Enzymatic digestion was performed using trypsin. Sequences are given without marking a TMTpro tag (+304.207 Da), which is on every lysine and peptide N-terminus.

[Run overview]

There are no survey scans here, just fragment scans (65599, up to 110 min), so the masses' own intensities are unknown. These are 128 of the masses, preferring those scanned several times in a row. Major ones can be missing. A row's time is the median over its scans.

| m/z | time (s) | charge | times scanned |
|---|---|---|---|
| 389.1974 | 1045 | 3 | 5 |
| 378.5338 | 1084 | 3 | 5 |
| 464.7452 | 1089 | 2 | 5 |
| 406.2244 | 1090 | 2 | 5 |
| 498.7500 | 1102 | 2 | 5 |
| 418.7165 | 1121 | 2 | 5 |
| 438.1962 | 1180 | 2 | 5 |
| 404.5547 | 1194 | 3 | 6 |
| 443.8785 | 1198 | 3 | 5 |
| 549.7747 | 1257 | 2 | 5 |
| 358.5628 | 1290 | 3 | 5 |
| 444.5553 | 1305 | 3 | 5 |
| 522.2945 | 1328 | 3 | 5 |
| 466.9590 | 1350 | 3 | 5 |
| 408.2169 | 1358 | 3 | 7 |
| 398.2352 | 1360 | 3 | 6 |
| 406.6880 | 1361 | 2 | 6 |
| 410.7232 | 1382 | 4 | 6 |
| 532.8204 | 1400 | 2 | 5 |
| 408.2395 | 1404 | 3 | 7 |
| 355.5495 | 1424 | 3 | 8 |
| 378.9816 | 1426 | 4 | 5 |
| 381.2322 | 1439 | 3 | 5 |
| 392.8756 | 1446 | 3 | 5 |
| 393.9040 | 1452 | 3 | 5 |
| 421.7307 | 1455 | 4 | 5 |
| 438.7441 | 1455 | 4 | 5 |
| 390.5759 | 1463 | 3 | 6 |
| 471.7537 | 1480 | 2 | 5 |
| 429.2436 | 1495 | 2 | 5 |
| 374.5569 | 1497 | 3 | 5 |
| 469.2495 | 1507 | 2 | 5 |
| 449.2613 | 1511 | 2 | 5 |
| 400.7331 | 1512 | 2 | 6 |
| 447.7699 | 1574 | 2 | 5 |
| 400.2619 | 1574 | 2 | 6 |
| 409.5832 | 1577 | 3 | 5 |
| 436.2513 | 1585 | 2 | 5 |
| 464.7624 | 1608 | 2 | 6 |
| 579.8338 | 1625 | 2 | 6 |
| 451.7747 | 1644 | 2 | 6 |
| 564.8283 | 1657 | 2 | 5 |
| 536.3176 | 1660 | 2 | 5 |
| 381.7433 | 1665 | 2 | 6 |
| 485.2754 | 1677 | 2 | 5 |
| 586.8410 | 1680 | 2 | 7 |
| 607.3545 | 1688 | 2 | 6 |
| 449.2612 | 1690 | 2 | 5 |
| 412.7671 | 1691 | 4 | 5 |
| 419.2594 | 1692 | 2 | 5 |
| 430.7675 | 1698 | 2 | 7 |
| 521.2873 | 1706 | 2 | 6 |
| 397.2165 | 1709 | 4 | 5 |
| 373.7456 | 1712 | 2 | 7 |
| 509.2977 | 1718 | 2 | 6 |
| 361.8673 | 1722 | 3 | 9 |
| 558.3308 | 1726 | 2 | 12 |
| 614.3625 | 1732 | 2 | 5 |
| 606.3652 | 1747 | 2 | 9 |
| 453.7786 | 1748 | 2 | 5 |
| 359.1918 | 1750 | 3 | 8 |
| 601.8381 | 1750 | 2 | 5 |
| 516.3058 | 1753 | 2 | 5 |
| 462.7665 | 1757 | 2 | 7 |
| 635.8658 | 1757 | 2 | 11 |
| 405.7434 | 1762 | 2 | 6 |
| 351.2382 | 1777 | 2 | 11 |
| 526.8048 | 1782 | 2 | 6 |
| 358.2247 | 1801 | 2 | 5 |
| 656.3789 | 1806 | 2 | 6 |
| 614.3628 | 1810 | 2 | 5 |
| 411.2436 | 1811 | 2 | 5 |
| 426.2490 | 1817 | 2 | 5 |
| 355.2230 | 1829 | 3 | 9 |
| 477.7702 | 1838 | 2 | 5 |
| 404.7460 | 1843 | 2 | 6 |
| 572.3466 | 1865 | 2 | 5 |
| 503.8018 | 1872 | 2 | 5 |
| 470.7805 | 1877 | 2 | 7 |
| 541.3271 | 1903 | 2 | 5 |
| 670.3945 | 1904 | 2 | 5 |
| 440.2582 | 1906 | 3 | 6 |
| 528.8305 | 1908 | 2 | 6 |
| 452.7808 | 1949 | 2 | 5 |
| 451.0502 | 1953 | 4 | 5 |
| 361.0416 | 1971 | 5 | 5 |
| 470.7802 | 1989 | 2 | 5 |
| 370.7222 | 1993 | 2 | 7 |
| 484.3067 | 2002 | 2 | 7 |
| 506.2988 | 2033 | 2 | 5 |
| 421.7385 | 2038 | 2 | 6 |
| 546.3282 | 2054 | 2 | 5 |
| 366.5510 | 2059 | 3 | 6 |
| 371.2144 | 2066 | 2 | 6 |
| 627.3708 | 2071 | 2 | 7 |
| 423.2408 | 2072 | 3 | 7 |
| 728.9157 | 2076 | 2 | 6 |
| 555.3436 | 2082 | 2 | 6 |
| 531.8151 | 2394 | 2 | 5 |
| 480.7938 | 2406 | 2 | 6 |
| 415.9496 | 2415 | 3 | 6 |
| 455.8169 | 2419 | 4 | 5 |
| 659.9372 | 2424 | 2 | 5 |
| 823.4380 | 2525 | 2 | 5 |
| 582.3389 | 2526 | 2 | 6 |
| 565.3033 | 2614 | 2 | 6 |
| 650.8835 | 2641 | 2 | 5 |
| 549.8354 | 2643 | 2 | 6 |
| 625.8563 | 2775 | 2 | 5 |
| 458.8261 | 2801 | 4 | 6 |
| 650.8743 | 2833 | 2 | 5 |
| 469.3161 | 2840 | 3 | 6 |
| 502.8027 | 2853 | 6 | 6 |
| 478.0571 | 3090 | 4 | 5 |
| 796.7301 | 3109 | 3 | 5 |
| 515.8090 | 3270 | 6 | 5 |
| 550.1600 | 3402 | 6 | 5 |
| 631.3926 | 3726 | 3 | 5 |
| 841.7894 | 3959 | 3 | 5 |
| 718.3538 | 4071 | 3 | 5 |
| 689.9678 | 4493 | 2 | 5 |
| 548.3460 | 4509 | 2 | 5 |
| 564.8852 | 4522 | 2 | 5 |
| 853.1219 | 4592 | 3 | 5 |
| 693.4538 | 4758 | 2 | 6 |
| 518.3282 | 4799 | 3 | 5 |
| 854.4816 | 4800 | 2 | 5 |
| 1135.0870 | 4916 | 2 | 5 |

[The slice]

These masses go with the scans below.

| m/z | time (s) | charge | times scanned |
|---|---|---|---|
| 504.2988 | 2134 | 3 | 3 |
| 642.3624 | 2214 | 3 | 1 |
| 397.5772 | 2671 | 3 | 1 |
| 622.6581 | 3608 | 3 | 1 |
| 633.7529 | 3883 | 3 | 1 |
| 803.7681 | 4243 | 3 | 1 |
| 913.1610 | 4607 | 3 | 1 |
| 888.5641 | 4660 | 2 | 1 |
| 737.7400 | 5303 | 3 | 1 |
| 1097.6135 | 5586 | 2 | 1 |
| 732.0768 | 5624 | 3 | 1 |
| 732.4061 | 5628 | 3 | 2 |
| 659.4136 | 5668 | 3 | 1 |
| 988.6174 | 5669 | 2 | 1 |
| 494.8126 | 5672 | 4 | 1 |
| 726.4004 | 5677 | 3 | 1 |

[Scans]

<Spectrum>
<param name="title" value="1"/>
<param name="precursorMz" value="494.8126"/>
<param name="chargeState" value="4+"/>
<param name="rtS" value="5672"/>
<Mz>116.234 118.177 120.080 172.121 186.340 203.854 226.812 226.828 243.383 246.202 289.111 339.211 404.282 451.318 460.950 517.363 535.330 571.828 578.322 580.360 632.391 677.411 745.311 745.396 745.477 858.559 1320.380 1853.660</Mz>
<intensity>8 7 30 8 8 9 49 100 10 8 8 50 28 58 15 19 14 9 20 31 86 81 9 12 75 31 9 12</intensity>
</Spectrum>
Peptide candidates:
1. VLDLLQTVIPEK [99%]
Marked peaks: y3++ 339.211, b1+ 404.282, y1+ 451.318, b2+ 517.363, y2+ 580.360, b3+ 632.391, y3+ 677.411, b4+ 745.477, b5+ 858.559

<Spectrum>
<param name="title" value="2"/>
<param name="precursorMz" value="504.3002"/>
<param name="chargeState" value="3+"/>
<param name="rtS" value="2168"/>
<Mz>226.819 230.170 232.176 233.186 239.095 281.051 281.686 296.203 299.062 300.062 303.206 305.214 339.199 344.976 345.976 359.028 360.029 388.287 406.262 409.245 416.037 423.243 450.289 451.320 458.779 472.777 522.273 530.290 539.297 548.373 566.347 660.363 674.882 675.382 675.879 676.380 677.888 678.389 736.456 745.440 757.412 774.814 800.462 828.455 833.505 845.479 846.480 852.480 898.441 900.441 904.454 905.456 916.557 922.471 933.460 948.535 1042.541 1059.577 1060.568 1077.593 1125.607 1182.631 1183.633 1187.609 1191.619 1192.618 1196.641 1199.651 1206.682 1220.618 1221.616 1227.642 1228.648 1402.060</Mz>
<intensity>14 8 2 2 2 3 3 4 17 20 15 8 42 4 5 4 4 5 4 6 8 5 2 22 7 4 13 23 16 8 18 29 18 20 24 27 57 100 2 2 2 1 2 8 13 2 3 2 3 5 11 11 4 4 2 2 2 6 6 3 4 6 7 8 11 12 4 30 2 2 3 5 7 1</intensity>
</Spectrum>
Peptide candidates:
1. TRDPAVDK isolated at M+1 [99%]
Marked peaks: b2++ 281.686, cleaved tag 305.214, b3++ 339.199, b1+ 406.262, b5++ 423.243, y1+ 451.320, b6++ 472.777, b7++ 530.290, y2+ 566.347, b3-NH3+ 660.363, y4+ 736.456, b4-NH3+ 757.412, b5-NH3+ 828.455, y5+ 833.505, b5+ 845.479, b5+ M+1 846.480, y6+ 948.535, b7-NH3+ 1042.541, b7+ 1059.577

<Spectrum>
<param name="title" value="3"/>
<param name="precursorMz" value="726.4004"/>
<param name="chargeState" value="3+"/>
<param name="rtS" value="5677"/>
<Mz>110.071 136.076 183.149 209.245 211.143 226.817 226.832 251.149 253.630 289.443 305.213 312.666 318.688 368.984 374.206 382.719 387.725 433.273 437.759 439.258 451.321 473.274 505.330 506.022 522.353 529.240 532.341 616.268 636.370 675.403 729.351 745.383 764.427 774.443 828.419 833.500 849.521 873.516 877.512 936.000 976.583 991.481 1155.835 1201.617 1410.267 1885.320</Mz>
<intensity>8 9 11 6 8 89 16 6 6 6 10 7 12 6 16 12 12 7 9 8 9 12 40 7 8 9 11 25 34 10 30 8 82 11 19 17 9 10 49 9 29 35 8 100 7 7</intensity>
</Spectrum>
Peptide candidates:
1. SLMQLVPIYVLSAN[-17.0265]GER [70%]
Marked peaks: Imm-Y 136.076, internal-PI-CO 183.149, internal-PI 211.143, cleaved tag 305.213, internal-PIY 374.206, internal-VPIY 473.274, b2+ 505.330, y5+ 529.240, y6+ 616.268, b3+ 636.370, y7+ 729.351, b4+ 764.427, y8+ 828.419, a5+ 849.521, b5+ 877.512, b6+ 976.583, y9+ 991.481, y11+ 1201.617

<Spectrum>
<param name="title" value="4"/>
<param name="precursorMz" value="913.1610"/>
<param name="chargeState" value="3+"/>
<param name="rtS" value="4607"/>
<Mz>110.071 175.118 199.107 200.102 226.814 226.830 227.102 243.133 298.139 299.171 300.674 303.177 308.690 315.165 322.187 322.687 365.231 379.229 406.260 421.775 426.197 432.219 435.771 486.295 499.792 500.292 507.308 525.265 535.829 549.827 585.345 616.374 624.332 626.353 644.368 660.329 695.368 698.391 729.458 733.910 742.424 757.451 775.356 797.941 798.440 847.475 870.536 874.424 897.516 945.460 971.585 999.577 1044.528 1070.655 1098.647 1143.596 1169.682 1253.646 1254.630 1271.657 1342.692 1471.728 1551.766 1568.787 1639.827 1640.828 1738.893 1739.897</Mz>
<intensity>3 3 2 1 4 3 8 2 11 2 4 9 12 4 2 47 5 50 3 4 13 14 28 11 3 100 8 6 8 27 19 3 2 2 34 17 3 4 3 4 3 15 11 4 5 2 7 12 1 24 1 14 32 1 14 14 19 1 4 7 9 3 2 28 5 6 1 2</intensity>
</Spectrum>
Peptide candidates:
1. TTHILEVAPEAQVVAVDIDEQR [99%]
Marked peaks: Imm-H 110.071, y1+ 175.118, internal-PE-CO 199.107, internal-AQ 200.102, internal-PE 227.102, internal-LE 243.133, internal-APE 298.139, internal-AQV 299.171, y2+ 303.177, b3++ 322.687, b4++ 379.229, b1+ 406.260, internal-PEAQ 426.197, y3+ 432.219, b5++ 435.771, b6++ 500.292, b2+ 507.308, internal-PEAQV 525.265, b7++ 549.827, b8++ 585.345, a3+ 616.374, internal-PEAQVV 624.332, b3-H2O+ 626.353, b3+ 644.368, y5+ 660.329, b10++ 698.391, a4+ 729.458, b11++ 733.910, b4+ 757.451, y6+ 775.356, b12++ 797.941, b12++ M+1 798.440, b13++ 847.475, b5+ 870.536, y7+ 874.424, y8+ 945.460, a6+ 971.585, b6+ 999.577, y9+ 1044.528, a7+ 1070.655, b7+ 1098.647, y10+ 1143.596, b8+ 1169.682, y11-H2O+ 1253.646, y11-NH3+ 1254.630, y11+ 1271.657, y12+ 1342.692, y13+ 1471.728, y14-NH3+ 1551.766, y14+ 1568.787, y15+ 1639.827, y15+ M+1 1640.828, y16+ 1738.893, y16+ M+1 1739.897

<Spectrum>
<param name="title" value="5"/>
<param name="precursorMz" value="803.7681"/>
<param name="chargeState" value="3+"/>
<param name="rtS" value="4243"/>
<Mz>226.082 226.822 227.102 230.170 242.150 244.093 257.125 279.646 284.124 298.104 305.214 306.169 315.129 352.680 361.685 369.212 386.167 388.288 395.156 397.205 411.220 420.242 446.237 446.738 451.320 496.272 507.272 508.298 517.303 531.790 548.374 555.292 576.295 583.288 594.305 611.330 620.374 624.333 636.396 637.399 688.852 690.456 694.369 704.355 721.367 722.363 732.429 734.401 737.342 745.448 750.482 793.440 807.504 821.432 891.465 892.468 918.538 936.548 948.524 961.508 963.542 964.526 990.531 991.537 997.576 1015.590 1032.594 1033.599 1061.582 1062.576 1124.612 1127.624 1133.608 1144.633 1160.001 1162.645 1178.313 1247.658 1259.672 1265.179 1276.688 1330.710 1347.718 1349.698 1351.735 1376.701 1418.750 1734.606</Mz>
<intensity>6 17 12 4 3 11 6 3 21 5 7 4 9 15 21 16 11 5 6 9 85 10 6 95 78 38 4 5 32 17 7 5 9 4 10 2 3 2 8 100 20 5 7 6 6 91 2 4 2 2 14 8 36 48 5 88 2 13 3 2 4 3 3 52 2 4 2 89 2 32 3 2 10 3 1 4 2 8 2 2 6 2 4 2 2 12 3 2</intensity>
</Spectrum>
Peptide candidates:
1. DSSQVAVAANEPEGLWK [99%]
Marked peaks: internal-NE-H2O 226.082, internal-EP 227.102, internal-AVA 242.150, internal-NE 244.093, internal-AAN 257.125, internal-PEG 284.124, cleaved tag 305.214, internal-ANE 315.129, internal-AANE 386.167, internal-PEGL 397.205, b1+ 420.242, y1+ 451.320, b2+ 507.272, y6-H2O++ 508.298, y6++ 517.303, b3-H2O+ 576.295, internal-PEGLW 583.288, b3+ 594.305, y2-NH3+ 620.374, y2+ 637.399, a4+ 694.369, b4-H2O+ 704.355, b4+ 722.363, y3+ 750.482, a5+ 793.440, y4+ 807.504, b5+ 821.432, b6+ 892.468, y5-H2O+ 918.538, y5+ 936.548, a7+ 963.542, b7+ 991.537, y6-H2O+ 1015.590, y6+ 1033.599, b8+ 1062.576, b9+ 1133.608, y7-H2O+ 1144.633, y7+ 1162.645, b10+ 1247.658, y8+ 1276.688, y9+ 1347.718, b11+ 1376.701, y10+ 1418.750

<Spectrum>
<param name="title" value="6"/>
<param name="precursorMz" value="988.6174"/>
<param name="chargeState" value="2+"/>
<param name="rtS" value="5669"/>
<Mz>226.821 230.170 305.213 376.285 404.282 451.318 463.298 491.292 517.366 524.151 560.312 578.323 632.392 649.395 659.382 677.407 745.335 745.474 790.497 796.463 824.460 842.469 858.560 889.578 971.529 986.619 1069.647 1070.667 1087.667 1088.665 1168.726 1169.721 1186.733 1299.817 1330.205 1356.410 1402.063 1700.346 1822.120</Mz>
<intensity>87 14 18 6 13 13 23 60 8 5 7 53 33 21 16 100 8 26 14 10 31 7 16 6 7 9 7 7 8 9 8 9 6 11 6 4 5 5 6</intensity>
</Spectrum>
The same neutral mass as scan 1, in a different charge state and at about the same time. Recurring here: scan 1's b1+, b2+, b3+, b4+, b5+, y1+ and y3+.
Peptide candidates:
1. VLDLLQTVIPEK [99%]
Marked peaks: cleaved tag 305.213, a1+ 376.285, b1+ 404.282, y1+ 451.318, b2+ 517.366, b3+ 632.392, y3+ 677.407, b4+ 745.474, y4+ 790.497, b5+ 858.560, b6+ 986.619, b7-H2O+ 1069.647, b7+ 1087.667, b7+ M+1 1088.665, b8-H2O+ 1168.726, b8-H2O+ M+1 1169.721, b8+ 1186.733, b9+ 1299.817

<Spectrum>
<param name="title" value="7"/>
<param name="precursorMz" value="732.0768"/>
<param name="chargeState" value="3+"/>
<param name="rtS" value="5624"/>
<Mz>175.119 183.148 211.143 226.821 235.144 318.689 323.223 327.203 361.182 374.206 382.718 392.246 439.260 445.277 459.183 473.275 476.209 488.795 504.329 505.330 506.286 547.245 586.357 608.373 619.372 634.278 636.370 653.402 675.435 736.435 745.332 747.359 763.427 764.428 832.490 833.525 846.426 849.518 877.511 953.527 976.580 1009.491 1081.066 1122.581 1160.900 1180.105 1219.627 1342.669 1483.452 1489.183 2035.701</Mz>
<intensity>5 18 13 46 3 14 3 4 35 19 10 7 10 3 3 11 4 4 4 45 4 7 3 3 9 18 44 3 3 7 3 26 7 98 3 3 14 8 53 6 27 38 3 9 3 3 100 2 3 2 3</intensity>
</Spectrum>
Peptide candidates:
1. SLMQLVPIYVLSANGER [99%]
Marked peaks: y1+ 175.119, internal-PI-CO 183.148, internal-PI 211.143, y3+ 361.182, internal-PIY 374.206, b1+ 392.246, internal-VPIY 473.275, b2+ 505.330, internal-PIYVL 586.357, a3+ 608.373, b3+ 636.370, a4+ 736.435, b4+ 764.428, a5+ 849.518, b5+ 877.511, b6+ 976.580

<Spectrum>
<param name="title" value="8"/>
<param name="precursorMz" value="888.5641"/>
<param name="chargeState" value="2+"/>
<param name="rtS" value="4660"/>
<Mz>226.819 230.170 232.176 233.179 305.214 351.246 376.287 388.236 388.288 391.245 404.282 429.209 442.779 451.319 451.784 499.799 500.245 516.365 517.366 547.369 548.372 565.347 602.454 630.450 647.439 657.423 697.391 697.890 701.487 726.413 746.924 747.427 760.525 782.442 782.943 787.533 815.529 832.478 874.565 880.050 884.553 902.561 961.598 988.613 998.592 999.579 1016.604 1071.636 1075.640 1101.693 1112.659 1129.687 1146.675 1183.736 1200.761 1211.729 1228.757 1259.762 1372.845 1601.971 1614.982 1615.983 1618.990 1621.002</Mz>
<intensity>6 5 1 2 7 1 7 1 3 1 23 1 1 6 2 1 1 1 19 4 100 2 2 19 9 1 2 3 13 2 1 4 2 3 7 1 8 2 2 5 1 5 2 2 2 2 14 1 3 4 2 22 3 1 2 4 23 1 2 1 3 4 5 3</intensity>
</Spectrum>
Peptide candidates:
1. VLLANSNLVPK [99%]
Marked peaks: cleaved tag 305.214, a1+ 376.287, b1+ 404.282, internal-NSNL 429.209, y1+ 451.319, b2+ 517.366, y2+ 548.372, a3+ 602.454, b3+ 630.450, y3+ 647.439, b4+ 701.487, y4+ 760.525, a5+ 787.533, b5+ 815.529, y5+ 874.565, parent-NH3++ 880.050, b6-H2O+ 884.553, b6+ 902.561, y6+ 961.598, a7+ 988.613, b7-H2O+ 998.592, b7-NH3+ 999.579, b7+ 1016.604, y7+ 1075.640, a8+ 1101.693, b8-NH3+ 1112.659, b8+ 1129.687, y8+ 1146.675, a9+ 1200.761, b9-NH3+ 1211.729, b9+ 1228.757, y9+ 1259.762, y10+ 1372.845

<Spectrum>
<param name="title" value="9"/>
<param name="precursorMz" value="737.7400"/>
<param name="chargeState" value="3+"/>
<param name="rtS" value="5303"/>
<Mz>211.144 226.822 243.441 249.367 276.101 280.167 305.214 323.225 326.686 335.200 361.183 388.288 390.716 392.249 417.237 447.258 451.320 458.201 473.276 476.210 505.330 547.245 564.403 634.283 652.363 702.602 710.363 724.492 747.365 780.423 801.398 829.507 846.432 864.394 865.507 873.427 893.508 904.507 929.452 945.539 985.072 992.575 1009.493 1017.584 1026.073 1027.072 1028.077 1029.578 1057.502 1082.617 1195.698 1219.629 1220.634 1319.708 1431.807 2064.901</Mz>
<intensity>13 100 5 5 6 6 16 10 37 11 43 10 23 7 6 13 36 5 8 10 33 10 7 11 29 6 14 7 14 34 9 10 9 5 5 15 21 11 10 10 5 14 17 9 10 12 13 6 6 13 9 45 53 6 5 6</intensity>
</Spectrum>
Against scan 7, the neutral mass is about 16.99 Da heavier. Recurring here: that scan's b1+, b2+ and y3+.
Peptide candidates:
1. SLM[+15.9949]QLVPIYVLSAN[+0.9840]GER [99%]
Marked peaks: cleaved tag 305.214, y3+ 361.183, b1+ 392.249, y4-H2O+ 458.201, internal-VPIY 473.276, y4+ 476.210, b2+ 505.330, y5+ 547.245, y6+ 634.283, b3+ 652.363, y7+ 747.365, b4+ 780.423, b5-CH4SO+ 829.507, y8+ 846.432, a5+ 865.507, b5+ 893.508, b6+ 992.575, y9+ 1009.493, y11+ 1219.629, y11+ M+1 1220.634

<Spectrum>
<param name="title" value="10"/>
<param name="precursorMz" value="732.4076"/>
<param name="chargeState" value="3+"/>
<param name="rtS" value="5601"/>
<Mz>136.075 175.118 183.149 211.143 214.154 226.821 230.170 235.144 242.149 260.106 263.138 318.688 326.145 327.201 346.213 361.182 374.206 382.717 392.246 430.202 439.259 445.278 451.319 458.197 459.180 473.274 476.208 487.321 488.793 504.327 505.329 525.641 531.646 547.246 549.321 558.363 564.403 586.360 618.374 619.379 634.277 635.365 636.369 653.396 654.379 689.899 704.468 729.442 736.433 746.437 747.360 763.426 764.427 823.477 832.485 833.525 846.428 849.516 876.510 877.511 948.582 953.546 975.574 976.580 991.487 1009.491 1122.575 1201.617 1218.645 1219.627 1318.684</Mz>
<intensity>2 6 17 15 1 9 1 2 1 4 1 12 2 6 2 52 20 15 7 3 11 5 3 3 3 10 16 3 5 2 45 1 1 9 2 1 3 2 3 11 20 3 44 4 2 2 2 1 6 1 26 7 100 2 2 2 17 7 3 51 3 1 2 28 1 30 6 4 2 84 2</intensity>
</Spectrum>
Against scan 7, the neutral mass is about 0.99 Da heavier. Shared peaks include scan 7's b1+, b2+, b3+, b4+, b5+, b6+, y1+ and y3+.
Peptide candidates:
1. SLMQLVPIYVLSAN[+0.9840]GER [99%]
Marked peaks: Imm-Y 136.075, y1+ 175.118, internal-PI-CO 183.149, internal-PI 211.143, internal-QL-CO 214.154, internal-YV-CO 235.144, internal-QL 242.149, internal-MQ 260.106, internal-YV 263.138, y3+ 361.182, internal-PIY 374.206, b1+ 392.246, y4-H2O+ 458.197, y4-NH3+ 459.180, internal-VPIY 473.274, y4+ 476.208, b2-H2O+ 487.321, b2+ 505.329, y5+ 547.246, internal-PIYVL 586.360, y6+ 634.277, b3+ 636.369, a4+ 736.433, y7+ 747.360, b4+ 764.427, y8+ 846.428, a5+ 849.516, b5+ 877.511, a6+ 948.582, b6+ 976.580, y9-H2O+ 991.487, y9+ 1009.491, y10+ 1122.575, y11-H2O+ 1201.617, y11+ 1219.627, y12+ 1318.684

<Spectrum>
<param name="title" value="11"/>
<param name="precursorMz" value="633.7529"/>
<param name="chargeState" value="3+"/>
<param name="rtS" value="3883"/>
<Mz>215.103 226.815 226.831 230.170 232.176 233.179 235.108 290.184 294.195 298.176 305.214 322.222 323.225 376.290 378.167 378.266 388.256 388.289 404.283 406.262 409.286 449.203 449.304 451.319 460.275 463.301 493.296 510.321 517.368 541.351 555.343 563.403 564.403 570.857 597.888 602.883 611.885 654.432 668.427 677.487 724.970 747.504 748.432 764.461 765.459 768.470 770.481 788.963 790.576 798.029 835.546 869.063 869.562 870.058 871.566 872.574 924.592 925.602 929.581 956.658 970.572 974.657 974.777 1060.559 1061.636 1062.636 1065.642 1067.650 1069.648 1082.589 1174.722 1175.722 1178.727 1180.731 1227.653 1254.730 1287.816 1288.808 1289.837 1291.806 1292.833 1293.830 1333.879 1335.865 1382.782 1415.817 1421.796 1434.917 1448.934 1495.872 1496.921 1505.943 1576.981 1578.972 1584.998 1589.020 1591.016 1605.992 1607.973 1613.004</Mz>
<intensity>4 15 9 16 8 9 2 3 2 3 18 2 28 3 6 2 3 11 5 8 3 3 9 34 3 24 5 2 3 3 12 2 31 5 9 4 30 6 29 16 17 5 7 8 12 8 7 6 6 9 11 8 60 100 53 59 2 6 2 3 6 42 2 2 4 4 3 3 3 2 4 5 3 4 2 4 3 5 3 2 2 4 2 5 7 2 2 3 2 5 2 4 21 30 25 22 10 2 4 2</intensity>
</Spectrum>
Peptide candidates:
1. TSKPSLILK [99%]
Marked peaks: internal-PSL 298.176, cleaved tag 305.214, a1+ 378.266, b1+ 406.262, y1+ 451.319, b3++ 463.301, b2+ 493.296, b5++ 555.343, y2+ 564.403, b6-H2O++ 602.883, b6++ 611.885, b7++ 668.427, y3+ 677.487, b8++ 724.970, y8++ 747.504, y4+ 790.576, b3+ 925.602, y6+ 974.657, b8+ 1448.934

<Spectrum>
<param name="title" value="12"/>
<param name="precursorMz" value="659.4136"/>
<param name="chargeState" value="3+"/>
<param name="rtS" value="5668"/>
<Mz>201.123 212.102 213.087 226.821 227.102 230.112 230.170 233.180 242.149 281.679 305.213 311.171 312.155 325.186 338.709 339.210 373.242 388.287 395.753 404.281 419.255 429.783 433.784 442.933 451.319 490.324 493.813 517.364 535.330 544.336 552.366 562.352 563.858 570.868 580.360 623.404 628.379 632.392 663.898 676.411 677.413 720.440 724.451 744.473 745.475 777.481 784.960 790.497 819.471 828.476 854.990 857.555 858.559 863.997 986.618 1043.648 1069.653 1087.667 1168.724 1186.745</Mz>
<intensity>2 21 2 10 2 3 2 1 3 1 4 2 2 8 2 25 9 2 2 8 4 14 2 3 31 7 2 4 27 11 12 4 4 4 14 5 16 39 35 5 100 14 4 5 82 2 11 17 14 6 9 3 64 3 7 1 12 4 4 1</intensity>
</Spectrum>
Same neutral mass as scan 6, in a different charge state and at about the same time. The peaks in common include that scan's b3+, b4+, b5+, b6+, b7+, y1+, y3+ and y4+.
Peptide candidates:
1. VLDLLQTVIPEK [99%]
Marked peaks: internal-TV 201.123, internal-QT-H2O 212.102, internal-PE 227.102, internal-QT 230.112, internal-LQ 242.149, y2-H2O++ 281.679, cleaved tag 305.213, y3++ 339.210, y4++ 395.753, b1+ 404.281, y1+ 451.319, b2+ 517.364, y2-H2O+ 562.352, y2+ 580.360, b3+ 632.392, y3+ 677.413, b4+ 745.475, y4+ 790.497, b5+ 858.559, b6+ 986.618, b7-H2O+ 1069.653, b7+ 1087.667, b8-H2O+ 1168.724

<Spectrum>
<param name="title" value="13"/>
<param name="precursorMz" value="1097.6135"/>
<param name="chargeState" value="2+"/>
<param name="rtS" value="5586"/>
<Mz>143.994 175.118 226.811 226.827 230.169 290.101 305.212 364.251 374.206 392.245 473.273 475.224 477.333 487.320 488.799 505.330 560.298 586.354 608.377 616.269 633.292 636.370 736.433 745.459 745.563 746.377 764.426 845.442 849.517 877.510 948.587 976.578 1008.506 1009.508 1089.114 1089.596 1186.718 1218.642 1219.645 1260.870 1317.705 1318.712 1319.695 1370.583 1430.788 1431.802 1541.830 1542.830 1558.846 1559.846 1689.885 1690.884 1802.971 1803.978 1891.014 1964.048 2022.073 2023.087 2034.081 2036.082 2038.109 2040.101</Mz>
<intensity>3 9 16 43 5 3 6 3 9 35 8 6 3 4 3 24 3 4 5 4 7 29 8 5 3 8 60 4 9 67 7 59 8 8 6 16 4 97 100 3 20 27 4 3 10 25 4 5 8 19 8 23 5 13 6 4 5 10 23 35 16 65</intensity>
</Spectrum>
The same neutral mass as scan 7, at another charge. Shared peaks include scan 7's b1+, b2+, b3+, b4+, b5+, b6+ and y1+.
Peptide candidates:
1. SLMQLVPIYVLSANGER [99%]
Marked peaks: y1+ 175.118, cleaved tag 305.212, a1+ 364.251, internal-PIY 374.206, b1+ 392.245, internal-VPIY 473.273, y4+ 475.224, a2+ 477.333, b2-H2O+ 487.320, b2+ 505.330, internal-PIYVL 586.354, a3+ 608.377, y6-NH3+ 616.269, y6+ 633.292, b3+ 636.370, a4+ 736.433, y7+ 746.377, b4+ 764.426, y8+ 845.442, a5+ 849.517, b5+ 877.510, a6+ 948.587, b6+ 976.578, y9+ 1008.506, y9+ M+1 1009.508, b8+ 1186.718, y11+ 1218.642, y11+ M+1 1219.645, y12+ 1317.705, y12+ M+1 1318.712, y13+ 1430.788, b10-NH3+ 1431.802, y14-NH3+ 1541.830, y14-NH3+ M+1 1542.830, y14+ 1558.846, y15+ 1689.885, y16+ 1802.971

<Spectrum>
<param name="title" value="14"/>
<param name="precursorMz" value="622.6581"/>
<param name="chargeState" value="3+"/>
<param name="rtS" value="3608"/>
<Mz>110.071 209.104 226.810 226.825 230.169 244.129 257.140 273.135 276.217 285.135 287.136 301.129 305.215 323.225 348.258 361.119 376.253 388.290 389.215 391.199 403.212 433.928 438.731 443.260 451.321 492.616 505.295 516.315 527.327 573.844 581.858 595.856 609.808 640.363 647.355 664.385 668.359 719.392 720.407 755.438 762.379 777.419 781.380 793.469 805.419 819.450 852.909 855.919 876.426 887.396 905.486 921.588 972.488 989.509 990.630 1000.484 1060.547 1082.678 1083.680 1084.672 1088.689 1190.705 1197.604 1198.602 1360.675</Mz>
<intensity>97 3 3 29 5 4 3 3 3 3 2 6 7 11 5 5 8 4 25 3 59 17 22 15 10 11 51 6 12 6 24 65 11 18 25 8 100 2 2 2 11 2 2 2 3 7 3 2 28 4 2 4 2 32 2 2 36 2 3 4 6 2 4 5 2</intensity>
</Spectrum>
Peptide candidates:
1. AEYHALNDMVIER isolated at M+1 [99%]
Marked peaks: Imm-H 110.071, internal-HA 209.104, internal-YH-CO 273.135, y2-NH3+ 287.136, internal-YH 301.129, cleaved tag 305.215, a1+ 348.258, internal-NDM 361.119, b1+ 376.253, b4++ 403.212, b5++ 438.731, b2+ 505.295, y4+ 516.315, b8++ 609.808, a3+ 640.363, y5+ 647.355, b3+ 668.359, y6+ 762.379, a4+ 777.419, b4+ 805.419, y7+ 876.426, y8-NH3+ 972.488, y8+ 989.509, y9+ 1060.547, y10+ 1197.604, y10+ M+1 1198.602, y11+ 1360.675

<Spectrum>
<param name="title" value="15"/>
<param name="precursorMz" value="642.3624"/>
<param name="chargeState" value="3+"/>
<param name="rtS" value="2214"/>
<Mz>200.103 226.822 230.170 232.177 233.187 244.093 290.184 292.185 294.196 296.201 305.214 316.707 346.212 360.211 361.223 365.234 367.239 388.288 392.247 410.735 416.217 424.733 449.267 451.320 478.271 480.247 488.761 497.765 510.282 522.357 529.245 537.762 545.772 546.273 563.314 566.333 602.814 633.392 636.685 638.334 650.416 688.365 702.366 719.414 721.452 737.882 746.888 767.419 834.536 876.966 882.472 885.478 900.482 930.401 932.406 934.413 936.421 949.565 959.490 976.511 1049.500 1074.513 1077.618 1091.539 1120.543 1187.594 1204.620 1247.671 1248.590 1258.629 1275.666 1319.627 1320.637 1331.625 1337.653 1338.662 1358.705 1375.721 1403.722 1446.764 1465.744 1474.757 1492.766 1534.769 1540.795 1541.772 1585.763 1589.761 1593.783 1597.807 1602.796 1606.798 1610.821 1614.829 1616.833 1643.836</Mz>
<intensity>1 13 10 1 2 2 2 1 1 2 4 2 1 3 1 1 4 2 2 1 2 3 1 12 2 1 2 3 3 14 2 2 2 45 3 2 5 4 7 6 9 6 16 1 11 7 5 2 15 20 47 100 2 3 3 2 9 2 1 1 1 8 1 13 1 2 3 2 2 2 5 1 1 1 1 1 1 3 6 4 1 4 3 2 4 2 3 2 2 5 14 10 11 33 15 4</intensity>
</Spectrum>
Peptide candidates:
1. SGNREQDIAQAK [99%]
Marked peaks: cleaved tag 305.214, b4++ 360.211, b1+ 392.247, b5-NH3++ 416.217, b5++ 424.733, b2+ 449.267, y1+ 451.320, b6-NH3++ 480.247, b6++ 488.761, y2+ 522.357, b7-NH3++ 537.762, b7++ 546.273, b3+ 563.314, b8++ 602.814, y3-NH3+ 633.392, parent-NH3+++ 636.685, b9++ 638.334, y3+ 650.416, b10++ 702.366, b4+ 719.414, y4+ 721.452, b11++ 737.882, y11++ 767.419, y5+ 834.536, y6+ 949.565, b6-NH3+ 959.490, b6+ 976.511, b7-NH3+ 1074.513, y7+ 1077.618, b7+ 1091.539, b8-NH3+ 1187.594, b8+ 1204.620, a9+ 1247.671, b9-NH3+ 1258.629, b9+ 1275.666, a10+ 1375.721, b10+ 1403.722, a11+ 1446.764, b11+ 1474.757

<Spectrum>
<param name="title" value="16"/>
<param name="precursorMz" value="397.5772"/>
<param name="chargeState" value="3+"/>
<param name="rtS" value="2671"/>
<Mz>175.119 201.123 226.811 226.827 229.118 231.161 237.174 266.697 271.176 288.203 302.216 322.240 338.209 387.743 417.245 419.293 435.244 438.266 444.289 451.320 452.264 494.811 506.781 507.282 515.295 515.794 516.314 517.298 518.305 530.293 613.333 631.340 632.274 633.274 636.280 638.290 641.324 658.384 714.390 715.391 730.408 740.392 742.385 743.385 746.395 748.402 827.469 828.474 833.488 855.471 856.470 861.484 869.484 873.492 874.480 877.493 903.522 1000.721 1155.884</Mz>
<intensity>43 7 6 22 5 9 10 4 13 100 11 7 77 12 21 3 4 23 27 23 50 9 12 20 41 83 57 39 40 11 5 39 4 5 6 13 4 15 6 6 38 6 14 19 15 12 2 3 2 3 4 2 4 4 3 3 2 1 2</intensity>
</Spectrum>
Peptide candidates:
1. RVDVELR [98%]
Marked peaks: y1+ 175.119, internal-VE-CO 201.123, internal-VE 229.118, b1++ 231.161, y2-NH3+ 271.176, y2+ 288.203, b3++ 338.209, b4++ 387.743, y3+ 417.245, b5++ 452.264, y4+ 516.314, y5-H2O+ 613.333, y5+ 631.340, b3-NH3+ 658.384, y6+ 730.408, b5+ 903.522

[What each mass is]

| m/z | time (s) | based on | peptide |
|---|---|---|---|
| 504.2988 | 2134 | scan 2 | TRDPAVDK isolated at M+1 |
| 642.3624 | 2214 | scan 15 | SGNREQDIAQAK |
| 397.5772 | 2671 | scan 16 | RVDVELR |
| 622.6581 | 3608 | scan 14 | AEYHALNDMVIER isolated at M+1 |
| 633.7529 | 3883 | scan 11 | TSKPSLILK |
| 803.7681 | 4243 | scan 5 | DSSQVAVAANEPEGLWK |
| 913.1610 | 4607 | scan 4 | TTHILEVAPEAQVVAVDIDEQR |
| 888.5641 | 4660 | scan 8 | VLLANSNLVPK |
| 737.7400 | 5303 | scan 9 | SLM[+15.9949]QLVPIYVLSAN[+0.9840]GER |
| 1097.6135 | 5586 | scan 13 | SLMQLVPIYVLSANGER |
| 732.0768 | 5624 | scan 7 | SLMQLVPIYVLSANGER |
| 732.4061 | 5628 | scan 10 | SLMQLVPIYVLSAN[+0.9840]GER |
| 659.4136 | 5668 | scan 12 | VLDLLQTVIPEK |
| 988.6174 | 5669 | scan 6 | VLDLLQTVIPEK |
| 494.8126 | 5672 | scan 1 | VLDLLQTVIPEK |
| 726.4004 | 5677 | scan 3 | SLMQLVPIYVLSAN[-17.0265]GER (uncertain) |